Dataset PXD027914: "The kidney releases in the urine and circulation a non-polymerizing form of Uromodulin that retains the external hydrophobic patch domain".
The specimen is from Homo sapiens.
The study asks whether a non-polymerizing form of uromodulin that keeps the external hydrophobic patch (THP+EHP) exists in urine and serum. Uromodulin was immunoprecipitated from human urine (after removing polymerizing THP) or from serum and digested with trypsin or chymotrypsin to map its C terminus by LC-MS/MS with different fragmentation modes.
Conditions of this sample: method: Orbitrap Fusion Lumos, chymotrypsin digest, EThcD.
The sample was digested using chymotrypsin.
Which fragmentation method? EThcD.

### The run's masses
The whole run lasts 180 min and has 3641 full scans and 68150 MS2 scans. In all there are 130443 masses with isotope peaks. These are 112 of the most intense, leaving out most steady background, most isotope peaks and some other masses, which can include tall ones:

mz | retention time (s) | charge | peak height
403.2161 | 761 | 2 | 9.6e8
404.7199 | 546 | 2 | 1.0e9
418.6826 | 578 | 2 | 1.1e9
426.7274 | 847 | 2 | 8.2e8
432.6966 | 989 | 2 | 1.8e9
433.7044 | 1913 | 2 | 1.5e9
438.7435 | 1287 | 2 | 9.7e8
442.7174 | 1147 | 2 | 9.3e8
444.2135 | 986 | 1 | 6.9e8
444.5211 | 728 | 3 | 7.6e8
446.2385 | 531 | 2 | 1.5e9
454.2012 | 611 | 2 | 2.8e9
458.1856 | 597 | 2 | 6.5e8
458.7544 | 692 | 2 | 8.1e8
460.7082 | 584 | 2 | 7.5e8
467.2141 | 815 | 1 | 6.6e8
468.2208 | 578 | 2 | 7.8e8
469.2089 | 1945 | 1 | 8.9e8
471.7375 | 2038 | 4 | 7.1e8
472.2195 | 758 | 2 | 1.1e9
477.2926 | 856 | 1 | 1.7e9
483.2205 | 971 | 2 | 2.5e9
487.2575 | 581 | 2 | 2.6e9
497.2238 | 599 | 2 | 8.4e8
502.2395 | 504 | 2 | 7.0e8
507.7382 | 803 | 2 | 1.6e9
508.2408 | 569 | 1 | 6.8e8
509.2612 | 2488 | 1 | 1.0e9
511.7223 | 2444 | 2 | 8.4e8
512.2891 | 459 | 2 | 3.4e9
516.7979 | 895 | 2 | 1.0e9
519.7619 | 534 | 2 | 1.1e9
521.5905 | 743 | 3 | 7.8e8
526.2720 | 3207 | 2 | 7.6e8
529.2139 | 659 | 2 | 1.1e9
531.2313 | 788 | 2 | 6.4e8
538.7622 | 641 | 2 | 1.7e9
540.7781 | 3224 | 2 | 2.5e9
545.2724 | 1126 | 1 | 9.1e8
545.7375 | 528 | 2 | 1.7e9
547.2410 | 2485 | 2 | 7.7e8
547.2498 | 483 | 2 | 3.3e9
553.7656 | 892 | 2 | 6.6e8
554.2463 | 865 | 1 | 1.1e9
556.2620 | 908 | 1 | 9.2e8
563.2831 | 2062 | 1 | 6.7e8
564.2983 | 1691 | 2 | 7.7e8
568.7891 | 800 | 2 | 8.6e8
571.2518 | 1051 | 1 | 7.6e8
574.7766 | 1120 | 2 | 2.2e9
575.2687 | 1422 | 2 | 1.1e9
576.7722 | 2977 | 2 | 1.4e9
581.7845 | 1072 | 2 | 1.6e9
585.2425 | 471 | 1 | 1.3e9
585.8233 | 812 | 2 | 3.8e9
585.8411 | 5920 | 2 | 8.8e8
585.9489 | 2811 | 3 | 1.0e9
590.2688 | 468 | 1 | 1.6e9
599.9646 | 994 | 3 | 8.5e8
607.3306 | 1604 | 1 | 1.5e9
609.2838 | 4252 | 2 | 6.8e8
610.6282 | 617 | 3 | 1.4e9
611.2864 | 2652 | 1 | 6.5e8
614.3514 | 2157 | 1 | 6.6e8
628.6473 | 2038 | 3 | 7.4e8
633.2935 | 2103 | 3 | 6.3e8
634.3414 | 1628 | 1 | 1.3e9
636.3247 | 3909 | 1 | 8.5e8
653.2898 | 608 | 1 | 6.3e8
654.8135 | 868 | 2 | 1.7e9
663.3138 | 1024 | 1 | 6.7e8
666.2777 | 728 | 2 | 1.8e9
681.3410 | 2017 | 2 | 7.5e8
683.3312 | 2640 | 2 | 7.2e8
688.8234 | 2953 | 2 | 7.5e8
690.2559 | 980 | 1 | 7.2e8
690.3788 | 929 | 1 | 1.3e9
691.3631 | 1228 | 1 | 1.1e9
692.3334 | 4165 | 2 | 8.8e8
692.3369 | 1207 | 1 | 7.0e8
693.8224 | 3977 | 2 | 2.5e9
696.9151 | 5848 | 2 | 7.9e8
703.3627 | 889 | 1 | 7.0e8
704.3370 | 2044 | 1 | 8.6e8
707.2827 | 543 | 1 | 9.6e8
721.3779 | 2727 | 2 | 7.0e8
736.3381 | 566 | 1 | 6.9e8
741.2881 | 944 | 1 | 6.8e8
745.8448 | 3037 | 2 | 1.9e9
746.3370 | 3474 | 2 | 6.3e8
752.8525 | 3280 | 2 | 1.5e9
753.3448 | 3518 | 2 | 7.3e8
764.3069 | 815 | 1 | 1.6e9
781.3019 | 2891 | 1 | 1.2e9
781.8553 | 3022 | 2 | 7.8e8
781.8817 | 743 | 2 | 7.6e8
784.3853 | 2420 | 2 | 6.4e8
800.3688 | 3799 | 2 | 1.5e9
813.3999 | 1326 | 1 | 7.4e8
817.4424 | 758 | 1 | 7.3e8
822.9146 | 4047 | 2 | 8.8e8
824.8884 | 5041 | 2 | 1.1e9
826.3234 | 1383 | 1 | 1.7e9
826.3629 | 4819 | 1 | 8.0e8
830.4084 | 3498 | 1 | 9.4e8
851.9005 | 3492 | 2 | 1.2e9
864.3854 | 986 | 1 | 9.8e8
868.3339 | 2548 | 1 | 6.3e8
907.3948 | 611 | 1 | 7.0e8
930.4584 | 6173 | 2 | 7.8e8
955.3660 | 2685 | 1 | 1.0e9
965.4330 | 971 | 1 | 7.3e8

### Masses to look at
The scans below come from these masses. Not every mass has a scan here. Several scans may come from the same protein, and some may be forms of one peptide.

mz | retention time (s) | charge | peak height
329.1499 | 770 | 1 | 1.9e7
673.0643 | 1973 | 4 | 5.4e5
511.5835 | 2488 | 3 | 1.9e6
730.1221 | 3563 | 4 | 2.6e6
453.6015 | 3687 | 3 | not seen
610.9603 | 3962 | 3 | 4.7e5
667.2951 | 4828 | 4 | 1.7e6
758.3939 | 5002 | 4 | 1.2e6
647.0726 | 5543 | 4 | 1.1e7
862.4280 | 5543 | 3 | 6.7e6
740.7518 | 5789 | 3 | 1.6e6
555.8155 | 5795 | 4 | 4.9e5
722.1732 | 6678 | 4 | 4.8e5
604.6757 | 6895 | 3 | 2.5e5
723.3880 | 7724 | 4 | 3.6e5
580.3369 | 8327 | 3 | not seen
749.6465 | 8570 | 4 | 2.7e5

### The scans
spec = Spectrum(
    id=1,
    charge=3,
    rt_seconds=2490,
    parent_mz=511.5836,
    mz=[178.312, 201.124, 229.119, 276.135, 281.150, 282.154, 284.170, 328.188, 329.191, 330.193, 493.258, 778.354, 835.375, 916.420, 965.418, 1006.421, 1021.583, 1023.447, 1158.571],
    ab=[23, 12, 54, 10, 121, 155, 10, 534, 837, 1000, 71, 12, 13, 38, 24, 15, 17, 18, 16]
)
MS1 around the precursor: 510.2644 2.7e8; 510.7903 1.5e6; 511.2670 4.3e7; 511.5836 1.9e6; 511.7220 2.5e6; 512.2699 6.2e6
Leading candidate: EAGTEISRHLEGAY, weak, 60%
Fragment ions: 1158.57 -> z10

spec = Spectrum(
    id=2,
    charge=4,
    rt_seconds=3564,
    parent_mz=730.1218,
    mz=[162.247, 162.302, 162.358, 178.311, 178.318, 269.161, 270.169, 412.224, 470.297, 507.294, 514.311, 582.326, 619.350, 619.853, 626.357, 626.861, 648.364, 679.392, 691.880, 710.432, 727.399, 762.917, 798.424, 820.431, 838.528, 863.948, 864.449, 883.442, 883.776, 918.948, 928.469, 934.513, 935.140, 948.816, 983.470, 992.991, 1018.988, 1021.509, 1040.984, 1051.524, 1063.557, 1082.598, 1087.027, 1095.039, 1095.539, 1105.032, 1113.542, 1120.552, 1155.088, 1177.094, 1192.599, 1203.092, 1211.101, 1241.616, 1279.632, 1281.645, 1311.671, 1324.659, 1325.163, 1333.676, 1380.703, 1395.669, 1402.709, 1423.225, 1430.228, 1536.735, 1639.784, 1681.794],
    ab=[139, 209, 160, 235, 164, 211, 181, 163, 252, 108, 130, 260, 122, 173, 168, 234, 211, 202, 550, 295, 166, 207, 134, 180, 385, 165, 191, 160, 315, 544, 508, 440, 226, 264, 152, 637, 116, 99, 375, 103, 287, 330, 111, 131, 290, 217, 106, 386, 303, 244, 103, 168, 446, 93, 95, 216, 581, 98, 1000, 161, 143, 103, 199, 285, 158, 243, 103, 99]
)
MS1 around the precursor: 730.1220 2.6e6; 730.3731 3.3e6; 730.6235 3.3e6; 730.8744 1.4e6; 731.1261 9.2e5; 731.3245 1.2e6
Leading candidate: GVPSRVPKDERGSAADSEESPAIEAIHL, very strong, 99%
Fragment ions: 269.16 -> y2 | 270.17 -> c3-H | 514.31 -> c5 | 582.33 -> y5 | 619.85 -> c11++ | 648.36 -> c12++ | 679.39 -> z6 | 691.88 -> c13++ | 710.43 -> c7 | 727.40 -> c14++ | 762.92 -> c15++ | 820.43 -> c16++ | 838.53 -> c8 | 863.95 -> c17++ | 864.45 -> c17++ isotope | 883.44 -> z25+++ | 883.78 -> b26+++ | 918.95 -> z18++ | 928.47 -> c18++ | 934.51 -> z9 | 935.14 -> c27+++ | 948.82 -> z27+++ | 983.47 -> z19++ | 992.99 -> c19++ | 1018.99 -> b20-H2O++ | 1040.98 -> z20++ | 1063.56 -> z10 | 1082.60 -> c10 | 1105.03 -> z21++ | 1120.55 -> c22++ | 1177.09 -> c23++ | 1192.60 -> z11 | 1203.09 -> z23++ | 1211.10 -> y23++ | 1241.62 -> c24++ | 1279.63 -> z12 | 1324.66 -> z25++ | 1325.16 -> b26++ | 1333.68 -> c26++ | 1395.67 -> z13+H | 1536.74 -> z15 | 1639.78 -> y16 | 1681.79 -> z17+H

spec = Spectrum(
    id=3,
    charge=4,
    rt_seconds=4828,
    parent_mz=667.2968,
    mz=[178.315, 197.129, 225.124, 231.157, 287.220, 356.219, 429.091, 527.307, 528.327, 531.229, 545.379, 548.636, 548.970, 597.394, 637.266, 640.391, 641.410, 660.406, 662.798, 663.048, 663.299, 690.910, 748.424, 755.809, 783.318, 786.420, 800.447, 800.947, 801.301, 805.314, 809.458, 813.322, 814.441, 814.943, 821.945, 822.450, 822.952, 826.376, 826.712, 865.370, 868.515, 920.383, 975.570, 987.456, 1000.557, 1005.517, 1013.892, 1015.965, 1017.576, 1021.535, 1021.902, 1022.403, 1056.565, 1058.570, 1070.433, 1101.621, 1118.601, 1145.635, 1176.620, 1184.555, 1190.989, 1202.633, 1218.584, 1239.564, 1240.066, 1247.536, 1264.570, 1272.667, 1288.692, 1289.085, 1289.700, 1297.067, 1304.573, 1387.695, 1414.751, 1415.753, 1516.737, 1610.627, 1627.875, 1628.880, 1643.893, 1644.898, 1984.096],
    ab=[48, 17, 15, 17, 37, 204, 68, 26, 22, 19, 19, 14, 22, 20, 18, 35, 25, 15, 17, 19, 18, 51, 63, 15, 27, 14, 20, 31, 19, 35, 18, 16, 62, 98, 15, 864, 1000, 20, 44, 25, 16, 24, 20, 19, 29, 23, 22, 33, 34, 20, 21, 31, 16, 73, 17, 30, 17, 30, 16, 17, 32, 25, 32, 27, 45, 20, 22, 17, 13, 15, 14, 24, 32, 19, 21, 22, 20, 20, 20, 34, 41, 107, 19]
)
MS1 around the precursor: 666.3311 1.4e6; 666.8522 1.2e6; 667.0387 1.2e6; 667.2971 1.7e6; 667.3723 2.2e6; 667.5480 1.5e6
Leading candidate: no reliable match

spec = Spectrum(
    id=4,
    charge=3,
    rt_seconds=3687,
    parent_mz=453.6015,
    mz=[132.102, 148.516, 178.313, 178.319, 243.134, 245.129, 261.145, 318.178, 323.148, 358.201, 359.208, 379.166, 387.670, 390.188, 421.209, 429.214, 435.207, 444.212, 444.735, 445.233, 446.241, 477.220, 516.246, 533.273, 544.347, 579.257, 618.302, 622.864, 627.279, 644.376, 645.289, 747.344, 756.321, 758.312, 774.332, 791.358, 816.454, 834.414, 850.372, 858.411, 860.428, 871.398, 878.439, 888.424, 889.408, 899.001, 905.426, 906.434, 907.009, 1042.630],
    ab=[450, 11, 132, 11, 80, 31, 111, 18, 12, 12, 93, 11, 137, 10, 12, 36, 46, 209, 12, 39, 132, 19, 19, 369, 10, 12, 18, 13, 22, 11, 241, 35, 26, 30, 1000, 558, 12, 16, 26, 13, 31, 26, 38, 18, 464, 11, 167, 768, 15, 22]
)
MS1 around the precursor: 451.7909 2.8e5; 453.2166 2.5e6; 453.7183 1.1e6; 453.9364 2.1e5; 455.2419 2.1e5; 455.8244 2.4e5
Leading candidate: GKDLIKDLKSEL, moderate, 75%
Fragment ions: 132.10 -> y1 | 243.13 -> y2-H2O | 245.13 -> z2 | 261.15 -> y2 | 318.18 -> c3 | 544.35 -> c5 | 622.86 -> c11++ | 816.45 -> z7 | 1042.63 -> z9

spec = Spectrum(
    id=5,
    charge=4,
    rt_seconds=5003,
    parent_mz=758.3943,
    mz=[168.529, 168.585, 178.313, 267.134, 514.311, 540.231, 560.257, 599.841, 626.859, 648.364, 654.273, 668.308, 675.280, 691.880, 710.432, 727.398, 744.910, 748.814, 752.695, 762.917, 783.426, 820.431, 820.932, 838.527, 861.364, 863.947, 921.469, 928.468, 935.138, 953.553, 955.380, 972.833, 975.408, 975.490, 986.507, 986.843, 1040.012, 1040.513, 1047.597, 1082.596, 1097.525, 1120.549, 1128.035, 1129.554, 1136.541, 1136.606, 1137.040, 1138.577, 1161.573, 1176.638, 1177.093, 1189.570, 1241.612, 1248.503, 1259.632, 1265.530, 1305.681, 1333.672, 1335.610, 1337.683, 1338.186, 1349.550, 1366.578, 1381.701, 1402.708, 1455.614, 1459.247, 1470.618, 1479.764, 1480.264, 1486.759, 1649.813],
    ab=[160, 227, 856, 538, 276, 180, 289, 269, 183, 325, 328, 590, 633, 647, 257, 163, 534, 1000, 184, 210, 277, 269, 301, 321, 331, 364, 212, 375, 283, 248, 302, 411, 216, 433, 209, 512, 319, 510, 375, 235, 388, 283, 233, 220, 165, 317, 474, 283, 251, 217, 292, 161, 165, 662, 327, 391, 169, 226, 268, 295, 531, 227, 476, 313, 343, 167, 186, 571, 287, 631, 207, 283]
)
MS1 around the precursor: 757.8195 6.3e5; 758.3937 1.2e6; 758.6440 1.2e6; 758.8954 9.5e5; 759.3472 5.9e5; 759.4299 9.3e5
Compared with scan 2, this peptide measures about 113.09 Da heavier. Recurring here: that scan's c16++, c17++, c18++, c22++, c23++, c24++, c26++ and c27+++. Shifted by that mass, divided by the ion's charge: that scan's z9 to 1047.60 (z10 here), z10 to 1176.64 (z11 here), z11 to 1305.68 (z12 here), z15 to 1649.81 (z16 here), z18++ to 975.49 (z19++ here).
Leading candidate: GVPSRVPKDERGSAADSEESPAIEAIHLL, very strong, 99%
Fragment ions: 514.31 -> c5 | 648.36 -> c12++ | 691.88 -> c13++ | 710.43 -> c7 | 727.40 -> c14++ | 762.92 -> c15++ | 820.43 -> c16++ | 820.93 -> c16++ isotope | 838.53 -> c8 | 863.95 -> c17++ | 928.47 -> c18++ | 935.14 -> c27+++ | 953.55 -> c9 | 972.83 -> c28+++ | 975.49 -> z19++ | 986.51 -> z28+++ | 986.84 -> z28+++ isotope | 1040.01 -> z20++ | 1040.51 -> z20++ isotope | 1047.60 -> z10 | 1082.60 -> c10 | 1097.53 -> z21++ | 1120.55 -> c22++ | 1161.57 -> z22++ | 1176.64 -> z11 | 1177.09 -> c23++ | 1241.61 -> c24++ | 1259.63 -> z24++ | 1305.68 -> z12 | 1333.67 -> c26++ | 1337.68 -> z25++ | 1338.19 -> z25++ isotope | 1649.81 -> z16

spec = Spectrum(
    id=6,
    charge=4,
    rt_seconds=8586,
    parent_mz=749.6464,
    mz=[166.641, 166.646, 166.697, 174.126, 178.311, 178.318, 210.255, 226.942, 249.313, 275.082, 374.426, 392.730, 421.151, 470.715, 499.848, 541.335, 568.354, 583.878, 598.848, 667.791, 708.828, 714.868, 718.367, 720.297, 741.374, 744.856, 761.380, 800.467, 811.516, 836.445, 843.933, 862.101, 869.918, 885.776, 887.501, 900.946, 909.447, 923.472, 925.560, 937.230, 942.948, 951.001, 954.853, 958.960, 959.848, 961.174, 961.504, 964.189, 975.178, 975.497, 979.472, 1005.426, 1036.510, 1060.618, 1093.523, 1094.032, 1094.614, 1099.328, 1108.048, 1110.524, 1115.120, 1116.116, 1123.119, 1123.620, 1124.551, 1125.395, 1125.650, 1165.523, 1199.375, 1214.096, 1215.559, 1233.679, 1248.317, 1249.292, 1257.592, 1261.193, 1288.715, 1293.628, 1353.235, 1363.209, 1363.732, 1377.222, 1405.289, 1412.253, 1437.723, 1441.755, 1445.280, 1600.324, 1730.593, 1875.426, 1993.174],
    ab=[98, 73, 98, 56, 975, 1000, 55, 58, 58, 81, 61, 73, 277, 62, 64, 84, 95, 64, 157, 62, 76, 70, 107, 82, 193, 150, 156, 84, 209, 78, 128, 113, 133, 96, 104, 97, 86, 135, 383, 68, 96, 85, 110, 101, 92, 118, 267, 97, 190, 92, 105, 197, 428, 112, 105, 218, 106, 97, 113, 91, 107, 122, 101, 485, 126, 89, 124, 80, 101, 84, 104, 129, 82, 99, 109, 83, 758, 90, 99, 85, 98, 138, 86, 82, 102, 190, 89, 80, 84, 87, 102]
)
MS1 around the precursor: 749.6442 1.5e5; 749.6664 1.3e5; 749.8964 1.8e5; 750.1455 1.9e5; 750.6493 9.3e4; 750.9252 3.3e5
Leading candidate: NC[Carbamidomethyl]EEPTEKLPFPIIDDRNRELAILL, very strong, 99%
Fragment ions: 275.08 -> b2 | 421.15 -> c3 | 541.34 -> z9++ | 568.35 -> internal-PFPII | 598.85 -> z10++ | 811.52 -> z7 | 862.10 -> c21+++ | 885.78 -> c22+++ | 900.95 -> c15++ | 923.47 -> c23+++ | 925.56 -> z8 | 961.17 -> y24+++ | 961.50 -> y24+++ isotope | 1005.43 -> c8 | 1036.51 -> c17++ | 1060.62 -> z18++ | 1093.52 -> c18++ | 1094.03 -> c18++ isotope | 1215.56 -> c10 | 1288.72 -> z22++ | 1353.24 -> z23++

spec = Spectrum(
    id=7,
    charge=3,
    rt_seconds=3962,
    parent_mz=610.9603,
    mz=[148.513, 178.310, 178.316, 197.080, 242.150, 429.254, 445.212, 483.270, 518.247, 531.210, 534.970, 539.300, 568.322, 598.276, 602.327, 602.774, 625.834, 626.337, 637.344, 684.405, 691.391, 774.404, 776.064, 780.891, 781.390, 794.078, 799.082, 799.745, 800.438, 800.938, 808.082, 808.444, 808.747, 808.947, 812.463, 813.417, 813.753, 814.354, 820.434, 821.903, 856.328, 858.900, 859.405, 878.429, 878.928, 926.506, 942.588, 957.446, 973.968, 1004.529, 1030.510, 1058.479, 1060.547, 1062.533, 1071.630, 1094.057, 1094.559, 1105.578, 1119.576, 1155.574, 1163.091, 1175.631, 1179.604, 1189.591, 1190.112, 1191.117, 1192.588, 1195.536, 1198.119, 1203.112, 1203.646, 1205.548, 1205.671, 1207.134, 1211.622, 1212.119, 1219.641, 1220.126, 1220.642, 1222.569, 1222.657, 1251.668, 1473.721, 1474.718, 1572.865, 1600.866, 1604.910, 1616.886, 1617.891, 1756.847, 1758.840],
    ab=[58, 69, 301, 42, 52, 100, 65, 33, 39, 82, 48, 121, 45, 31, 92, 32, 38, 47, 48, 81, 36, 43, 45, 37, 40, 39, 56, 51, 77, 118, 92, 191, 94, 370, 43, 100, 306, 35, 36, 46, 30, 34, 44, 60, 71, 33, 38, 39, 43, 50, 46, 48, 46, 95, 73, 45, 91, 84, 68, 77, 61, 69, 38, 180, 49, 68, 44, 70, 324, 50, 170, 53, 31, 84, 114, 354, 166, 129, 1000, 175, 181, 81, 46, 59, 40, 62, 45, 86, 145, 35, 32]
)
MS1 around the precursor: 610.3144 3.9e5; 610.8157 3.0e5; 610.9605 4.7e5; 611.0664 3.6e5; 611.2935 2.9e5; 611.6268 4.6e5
Leading candidate: GMPGHTDTMIHEVGHVL, strong, 90%
Fragment ions: 598.28 -> c6 | 637.34 -> z6 | 774.40 -> z7 | 814.35 -> c8 | 821.90 -> y15++ | 858.90 -> c16++ | 859.41 -> c16++ isotope | 1058.48 -> c10 | 1119.58 -> z10 | 1195.54 -> c11 | 1473.72 -> z13+H | 1474.72 -> z13+H isotope | 1758.84 -> z16+H

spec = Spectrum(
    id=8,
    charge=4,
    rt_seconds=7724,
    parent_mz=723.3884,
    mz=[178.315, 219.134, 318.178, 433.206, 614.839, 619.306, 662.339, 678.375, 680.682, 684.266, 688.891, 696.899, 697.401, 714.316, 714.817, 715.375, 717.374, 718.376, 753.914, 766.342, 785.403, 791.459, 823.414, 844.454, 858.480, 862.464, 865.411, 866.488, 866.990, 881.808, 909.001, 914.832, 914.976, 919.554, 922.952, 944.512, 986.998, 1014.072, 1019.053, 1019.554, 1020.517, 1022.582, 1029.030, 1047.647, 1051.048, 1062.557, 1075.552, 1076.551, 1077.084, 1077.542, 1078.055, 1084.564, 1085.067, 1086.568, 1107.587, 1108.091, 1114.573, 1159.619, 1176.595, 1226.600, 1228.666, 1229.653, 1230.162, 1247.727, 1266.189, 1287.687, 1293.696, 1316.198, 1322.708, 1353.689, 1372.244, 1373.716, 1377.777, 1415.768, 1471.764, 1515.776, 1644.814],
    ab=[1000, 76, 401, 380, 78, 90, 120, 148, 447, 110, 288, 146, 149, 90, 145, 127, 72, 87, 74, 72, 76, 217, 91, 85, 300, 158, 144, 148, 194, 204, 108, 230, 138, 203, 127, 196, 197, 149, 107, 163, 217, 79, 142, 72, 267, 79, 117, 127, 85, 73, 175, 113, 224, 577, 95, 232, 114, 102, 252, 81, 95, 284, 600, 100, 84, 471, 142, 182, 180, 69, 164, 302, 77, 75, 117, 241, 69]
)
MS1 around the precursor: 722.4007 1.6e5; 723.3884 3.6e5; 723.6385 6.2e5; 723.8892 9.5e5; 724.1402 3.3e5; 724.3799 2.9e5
Leading candidate: KDGDSVM[Oxidation]VLPTIPEEEAKKLFPKGVF, very strong, 99%
Fragment ions: 318.18 -> c3 | 433.21 -> c4 | 619.31 -> c6 | 678.38 -> z6 | 688.89 -> z12++ | 696.90 -> y12++ | 697.40 -> y12++ isotope | 766.34 -> c7 | 791.46 -> z7 | 858.48 -> z15++ | 865.41 -> c8 | 866.49 -> y15++ | 866.99 -> y15++ isotope | 881.81 -> c24+++ | 909.00 -> z16++ | 914.83 -> c25+++ | 919.55 -> z8 | 922.95 -> c17++ | 987.00 -> c18++ | 1014.07 -> z18++ | 1047.65 -> z9 | 1051.05 -> c19++ | 1075.55 -> c10 | 1076.55 -> c10 isotope | 1107.59 -> c20++ | 1108.09 -> c20++ isotope | 1176.60 -> c11 | 1229.65 -> c22++ | 1230.16 -> c22++ isotope | 1247.73 -> z11 | 1287.69 -> z23++ | 1293.70 -> c23++ | 1316.20 -> z24++ | 1373.72 -> z25++ | 1377.78 -> z12+H | 1515.78 -> c14 | 1644.81 -> c15

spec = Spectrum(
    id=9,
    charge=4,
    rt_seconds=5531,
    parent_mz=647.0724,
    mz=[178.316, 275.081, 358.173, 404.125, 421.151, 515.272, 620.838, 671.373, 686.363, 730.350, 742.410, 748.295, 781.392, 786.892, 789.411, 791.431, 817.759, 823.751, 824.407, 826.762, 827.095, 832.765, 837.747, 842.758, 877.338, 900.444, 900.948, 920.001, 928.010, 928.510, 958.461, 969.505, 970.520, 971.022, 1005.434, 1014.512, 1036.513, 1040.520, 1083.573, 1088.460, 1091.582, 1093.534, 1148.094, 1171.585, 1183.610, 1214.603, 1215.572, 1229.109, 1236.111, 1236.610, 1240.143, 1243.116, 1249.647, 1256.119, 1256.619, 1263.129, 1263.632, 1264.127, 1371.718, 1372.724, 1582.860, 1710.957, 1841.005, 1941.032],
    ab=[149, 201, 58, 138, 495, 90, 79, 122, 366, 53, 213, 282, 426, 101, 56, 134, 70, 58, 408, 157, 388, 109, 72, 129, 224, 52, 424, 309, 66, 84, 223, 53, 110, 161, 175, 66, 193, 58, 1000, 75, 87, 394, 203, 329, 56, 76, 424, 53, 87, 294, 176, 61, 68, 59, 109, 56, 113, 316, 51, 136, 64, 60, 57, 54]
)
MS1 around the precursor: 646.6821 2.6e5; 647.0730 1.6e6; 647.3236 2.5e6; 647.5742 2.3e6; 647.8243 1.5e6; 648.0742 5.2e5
Relative to scan 6, this peptide measures about 410.30 Da lighter. Recurring here: scan 6's b2, c3, c8, c10, c15++, c17++ and c18++. Shifted by that mass, divided by the ion's charge: scan 6's y24+++ to 824.41 (y20+++ here), z8 to 515.27 (z4 here), z22++ to 1083.57 (z18++ here), z23++ to 1148.09 (z19++ here).
Leading candidate: NC[Carbamidomethyl]EEPTEKLPFPIIDDRNREL, very strong, 99%
Fragment ions: 275.08 -> b2 | 404.13 -> b3 | 421.15 -> c3 | 515.27 -> z4 | 620.84 -> y10++ | 671.37 -> z5 | 686.36 -> z11++ | 730.35 -> c12++ | 748.30 -> c6 | 781.39 -> c19+++ | 786.89 -> c13++ | 791.43 -> z13++ | 824.41 -> y20+++ | 877.34 -> c7 | 900.95 -> c15++ | 920.00 -> z15++ | 928.01 -> y15++ | 928.51 -> y15++ isotope | 958.46 -> c16++ | 970.52 -> z16++ | 971.02 -> z16++ isotope | 1005.43 -> c8 | 1014.51 -> z8 | 1036.51 -> c17++ | 1083.57 -> z18++ | 1091.58 -> y18++ | 1093.53 -> c18++ | 1148.09 -> z19++ | 1171.59 -> c19++ | 1215.57 -> c10 | 1236.11 -> y20++ | 1371.72 -> z11 | 1372.72 -> z11+H | 1582.86 -> z13+H | 1710.96 -> z14+H

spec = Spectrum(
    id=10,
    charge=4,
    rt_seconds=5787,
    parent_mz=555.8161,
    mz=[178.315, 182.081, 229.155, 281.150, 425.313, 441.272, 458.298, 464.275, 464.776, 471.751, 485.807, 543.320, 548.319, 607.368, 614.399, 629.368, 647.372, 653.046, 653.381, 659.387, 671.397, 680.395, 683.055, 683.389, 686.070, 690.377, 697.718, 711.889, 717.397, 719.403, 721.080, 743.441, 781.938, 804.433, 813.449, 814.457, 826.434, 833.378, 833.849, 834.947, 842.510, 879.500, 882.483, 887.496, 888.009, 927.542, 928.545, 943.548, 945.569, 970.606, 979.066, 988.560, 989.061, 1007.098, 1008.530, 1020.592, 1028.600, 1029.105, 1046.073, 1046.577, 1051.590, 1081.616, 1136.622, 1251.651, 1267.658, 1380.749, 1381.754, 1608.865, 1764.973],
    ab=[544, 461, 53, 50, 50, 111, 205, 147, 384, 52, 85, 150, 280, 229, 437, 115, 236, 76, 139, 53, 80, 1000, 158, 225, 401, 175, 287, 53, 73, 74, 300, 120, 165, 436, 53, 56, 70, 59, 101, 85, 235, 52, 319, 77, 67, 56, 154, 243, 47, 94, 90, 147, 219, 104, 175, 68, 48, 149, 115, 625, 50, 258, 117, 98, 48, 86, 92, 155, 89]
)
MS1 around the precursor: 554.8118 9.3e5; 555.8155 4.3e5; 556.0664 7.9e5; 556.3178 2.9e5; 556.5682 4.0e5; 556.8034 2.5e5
Leading candidate: LDIVREVKDKHPDLPLAVY, very strong, 99%
Fragment ions: 182.08 -> y1 | 281.15 -> y2 | 441.27 -> b4 | 458.30 -> c4 | 485.81 -> c8++ | 543.32 -> c9++ | 607.37 -> c10++ | 614.40 -> c5 | 629.37 -> c16+++ | 647.37 -> b17+++ | 653.05 -> c17+++ | 653.38 -> c17+++ isotope | 659.39 -> z6 | 680.40 -> b18+++ | 686.07 -> c18+++ | 690.38 -> z12++ | 697.72 -> z18+++ | 743.44 -> c6 | 781.94 -> c13++ | 804.43 -> z14++ | 842.51 -> c7 | 882.48 -> z15++ | 887.50 -> y8 | 943.55 -> c16++ | 970.61 -> c8 | 979.07 -> c17++ | 988.56 -> z17++ | 989.06 -> z17++ isotope | 1008.53 -> z9 | 1028.60 -> c18++ | 1046.07 -> z18++ | 1136.62 -> z10 | 1251.65 -> z11 | 1380.75 -> z12+H | 1381.75 -> z12+H isotope | 1608.87 -> z14+H | 1764.97 -> z15+H

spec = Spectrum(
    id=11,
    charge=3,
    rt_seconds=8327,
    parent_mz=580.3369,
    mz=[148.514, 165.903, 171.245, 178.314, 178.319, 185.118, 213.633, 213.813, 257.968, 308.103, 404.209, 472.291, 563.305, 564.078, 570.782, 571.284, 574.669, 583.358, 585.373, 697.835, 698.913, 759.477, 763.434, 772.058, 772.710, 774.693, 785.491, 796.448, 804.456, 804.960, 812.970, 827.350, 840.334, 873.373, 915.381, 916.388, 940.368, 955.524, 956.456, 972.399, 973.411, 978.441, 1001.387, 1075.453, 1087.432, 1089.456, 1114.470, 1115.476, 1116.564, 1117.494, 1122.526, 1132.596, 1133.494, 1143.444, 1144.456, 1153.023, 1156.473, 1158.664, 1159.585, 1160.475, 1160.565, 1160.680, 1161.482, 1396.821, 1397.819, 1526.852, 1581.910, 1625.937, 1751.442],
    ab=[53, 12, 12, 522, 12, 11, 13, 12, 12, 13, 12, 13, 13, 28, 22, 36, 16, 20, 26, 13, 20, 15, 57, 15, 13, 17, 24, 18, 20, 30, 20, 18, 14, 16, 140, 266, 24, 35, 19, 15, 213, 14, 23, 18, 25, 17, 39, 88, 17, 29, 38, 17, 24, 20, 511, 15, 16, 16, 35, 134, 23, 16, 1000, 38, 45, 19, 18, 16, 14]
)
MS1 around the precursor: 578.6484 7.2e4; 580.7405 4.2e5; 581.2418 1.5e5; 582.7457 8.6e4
Leading candidate: AAVPVQDLGSTVIKEVL, strong, 90%
Fragment ions: 472.29 -> z4 | 574.67 -> parent-NH3+++ | 583.36 -> c6 | 585.37 -> z5 | 698.91 -> c14++ | 763.43 -> c15++ | 785.49 -> z7 | 804.46 -> b16++ | 804.96 -> b16++ isotope | 812.97 -> c16++ | 955.52 -> c10 | 1158.66 -> z11+H | 1396.82 -> c14 | 1397.82 -> c14 isotope | 1581.91 -> z15+H

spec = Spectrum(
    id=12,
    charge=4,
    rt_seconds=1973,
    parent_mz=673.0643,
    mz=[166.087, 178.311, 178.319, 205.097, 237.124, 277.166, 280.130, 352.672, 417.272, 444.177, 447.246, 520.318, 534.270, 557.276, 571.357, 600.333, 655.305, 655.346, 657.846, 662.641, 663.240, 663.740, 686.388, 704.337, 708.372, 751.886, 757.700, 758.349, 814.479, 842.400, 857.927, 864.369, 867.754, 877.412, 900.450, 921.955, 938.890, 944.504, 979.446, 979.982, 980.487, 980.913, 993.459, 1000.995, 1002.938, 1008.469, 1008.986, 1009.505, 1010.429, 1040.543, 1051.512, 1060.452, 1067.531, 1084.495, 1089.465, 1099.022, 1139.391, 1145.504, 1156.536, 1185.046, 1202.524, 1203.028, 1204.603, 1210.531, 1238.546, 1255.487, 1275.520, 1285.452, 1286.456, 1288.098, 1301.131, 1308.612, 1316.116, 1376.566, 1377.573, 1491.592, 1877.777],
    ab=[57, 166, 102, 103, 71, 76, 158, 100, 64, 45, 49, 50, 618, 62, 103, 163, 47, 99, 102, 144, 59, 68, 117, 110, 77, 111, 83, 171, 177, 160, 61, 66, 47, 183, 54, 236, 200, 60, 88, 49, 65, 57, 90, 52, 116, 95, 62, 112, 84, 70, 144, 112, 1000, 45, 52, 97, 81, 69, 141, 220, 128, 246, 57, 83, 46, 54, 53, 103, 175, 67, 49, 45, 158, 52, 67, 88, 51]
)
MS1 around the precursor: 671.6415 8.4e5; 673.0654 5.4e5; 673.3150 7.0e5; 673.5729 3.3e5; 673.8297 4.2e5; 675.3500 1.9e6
Leading candidate: VVANIGDKKPC[Carbamidomethyl]DTSDPQC[Carbamidomethyl]PPDGRY, very strong, 99%
Fragment ions: 352.67 -> y6++ | 520.32 -> c10++ | 571.36 -> c6 | 600.33 -> c11++ | 657.85 -> c12++ | 662.64 -> b18+++ | 686.39 -> c7 | 704.34 -> y6 | 708.37 -> c13++ | 751.89 -> c14++ | 814.48 -> c8 | 842.40 -> c23+++ | 857.93 -> c16++ | 864.37 -> y7 | 921.96 -> c17++ | 938.89 -> z16++ | 993.46 -> b18++ | 1002.94 -> z17++ | 1060.45 -> z18++ | 1099.02 -> c20++ | 1145.50 -> z20++ | 1156.54 -> c21++ | 1185.05 -> c22++ | 1202.52 -> z21++ | 1203.03 -> z21++ isotope | 1210.53 -> y21++ | 1275.52 -> z11 | 1376.57 -> z12 | 1377.57 -> z12+H | 1491.59 -> z13 | 1877.78 -> z16+H

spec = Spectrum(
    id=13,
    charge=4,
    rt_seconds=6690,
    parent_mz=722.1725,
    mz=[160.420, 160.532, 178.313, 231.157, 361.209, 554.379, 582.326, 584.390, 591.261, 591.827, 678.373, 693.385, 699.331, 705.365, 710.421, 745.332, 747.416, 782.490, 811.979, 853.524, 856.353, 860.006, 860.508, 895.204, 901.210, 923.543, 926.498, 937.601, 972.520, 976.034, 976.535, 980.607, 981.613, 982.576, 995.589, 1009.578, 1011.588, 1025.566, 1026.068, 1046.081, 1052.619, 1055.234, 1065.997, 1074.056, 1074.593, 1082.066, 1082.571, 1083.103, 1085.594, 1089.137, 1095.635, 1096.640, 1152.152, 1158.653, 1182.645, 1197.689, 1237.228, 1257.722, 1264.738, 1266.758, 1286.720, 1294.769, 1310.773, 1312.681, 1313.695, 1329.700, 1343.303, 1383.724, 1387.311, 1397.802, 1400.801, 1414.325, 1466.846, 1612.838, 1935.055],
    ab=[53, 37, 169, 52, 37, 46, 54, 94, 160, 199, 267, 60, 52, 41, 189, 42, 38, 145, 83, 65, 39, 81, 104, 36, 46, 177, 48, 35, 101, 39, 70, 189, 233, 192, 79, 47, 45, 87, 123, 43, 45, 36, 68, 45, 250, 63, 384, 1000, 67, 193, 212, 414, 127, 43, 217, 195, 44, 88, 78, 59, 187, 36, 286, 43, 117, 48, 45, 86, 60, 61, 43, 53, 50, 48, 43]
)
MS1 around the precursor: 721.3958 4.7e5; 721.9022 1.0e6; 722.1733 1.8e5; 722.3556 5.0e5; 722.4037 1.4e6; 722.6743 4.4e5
Leading candidate: ADIPAPKRGEIVRQIGDALREKIQVL, strong, 90%
Fragment ions: 582.33 -> c6 | 584.39 -> z5 | 710.42 -> c7 | 811.98 -> z14++ | 860.01 -> c16++ | 860.51 -> c16++ isotope | 895.20 -> z24+++ | 923.54 -> c9 | 981.61 -> y8-NH3 | 982.58 -> z17++ | 1009.58 -> c19++ | 1089.14 -> z19++ | 1152.15 -> c21++ | 1237.23 -> z22++ | 1264.74 -> c12 | 1466.85 -> z13

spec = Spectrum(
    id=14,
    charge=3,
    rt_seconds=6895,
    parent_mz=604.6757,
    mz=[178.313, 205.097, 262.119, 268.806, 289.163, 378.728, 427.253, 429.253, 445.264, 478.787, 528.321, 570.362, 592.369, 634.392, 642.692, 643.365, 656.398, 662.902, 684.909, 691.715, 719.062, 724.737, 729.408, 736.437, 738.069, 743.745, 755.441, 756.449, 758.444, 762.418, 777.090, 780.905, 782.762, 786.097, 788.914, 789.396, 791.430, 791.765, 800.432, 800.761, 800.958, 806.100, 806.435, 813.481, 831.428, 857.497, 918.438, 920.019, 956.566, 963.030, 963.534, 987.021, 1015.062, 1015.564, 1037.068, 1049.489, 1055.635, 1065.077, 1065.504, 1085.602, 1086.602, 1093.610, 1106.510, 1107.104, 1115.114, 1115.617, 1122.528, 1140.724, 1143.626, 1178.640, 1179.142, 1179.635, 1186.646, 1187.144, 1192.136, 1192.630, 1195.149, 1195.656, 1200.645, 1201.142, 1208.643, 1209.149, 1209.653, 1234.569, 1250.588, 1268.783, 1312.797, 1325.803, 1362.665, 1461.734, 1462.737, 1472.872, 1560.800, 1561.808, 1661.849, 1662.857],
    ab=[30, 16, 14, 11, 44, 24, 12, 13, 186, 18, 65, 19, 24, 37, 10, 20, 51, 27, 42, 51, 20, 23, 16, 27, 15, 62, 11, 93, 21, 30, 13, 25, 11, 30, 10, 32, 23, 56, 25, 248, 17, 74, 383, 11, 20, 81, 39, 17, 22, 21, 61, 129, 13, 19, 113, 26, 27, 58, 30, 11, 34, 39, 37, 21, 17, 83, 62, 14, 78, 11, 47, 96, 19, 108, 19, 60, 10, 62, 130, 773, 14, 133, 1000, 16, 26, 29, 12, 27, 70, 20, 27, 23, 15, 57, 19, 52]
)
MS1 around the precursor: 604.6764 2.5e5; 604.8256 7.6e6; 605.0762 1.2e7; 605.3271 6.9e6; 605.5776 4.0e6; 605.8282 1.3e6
Leading candidate: unassigned

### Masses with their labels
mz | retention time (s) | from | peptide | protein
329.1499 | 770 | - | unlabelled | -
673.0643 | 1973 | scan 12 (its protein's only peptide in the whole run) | VVANIGDKKPC[Carbamidomethyl]DTSDPQC[Carbamidomethyl]PPDGRY | VNN1 (rests on one peptide)
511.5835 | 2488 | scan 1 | EAGTEISRHLEGAY (uncertain) | BBOX1, if the peptide is right
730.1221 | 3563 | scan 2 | GVPSRVPKDERGSAADSEESPAIEAIHL | ALAD
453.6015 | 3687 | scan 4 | GKDLIKDLKSEL (uncertain) | ANXA11 (or a close relative), if the peptide is right
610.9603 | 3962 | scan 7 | GMPGHTDTMIHEVGHVL | PAPPA2
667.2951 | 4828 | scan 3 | unlabelled | -
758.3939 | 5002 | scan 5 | GVPSRVPKDERGSAADSEESPAIEAIHLL | ALAD
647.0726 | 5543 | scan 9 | NC[Carbamidomethyl]EEPTEKLPFPIIDDRNREL | PRDX6
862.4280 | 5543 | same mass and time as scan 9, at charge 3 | NC[Carbamidomethyl]EEPTEKLPFPIIDDRNREL | PRDX6
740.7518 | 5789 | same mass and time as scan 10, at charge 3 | LDIVREVKDKHPDLPLAVY | ALAD
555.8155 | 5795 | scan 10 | LDIVREVKDKHPDLPLAVY | ALAD
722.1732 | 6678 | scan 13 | ADIPAPKRGEIVRQIGDALREKIQVL | ALDH7A1
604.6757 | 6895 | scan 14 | unlabelled | -
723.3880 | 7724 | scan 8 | KDGDSVM[Oxidation]VLPTIPEEEAKKLFPKGVF | PRDX6
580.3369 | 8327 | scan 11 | AAVPVQDLGSTVIKEVL | ACAT2
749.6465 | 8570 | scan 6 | NC[Carbamidomethyl]EEPTEKLPFPIIDDRNRELAILL | PRDX6

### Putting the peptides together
- Scans 2, 5 and 10: 3 peptides of Delta-aminolevulinic acid dehydratase (ALAD, P13716). These scans cover residues 80-108 and 258-276 of its 330 residues.
- Scans 6, 8 and 9: 3 peptides of Peroxiredoxin-6 (PRDX6, P30041). These scans cover residues 90-114 and 182-207 of its 224 residues.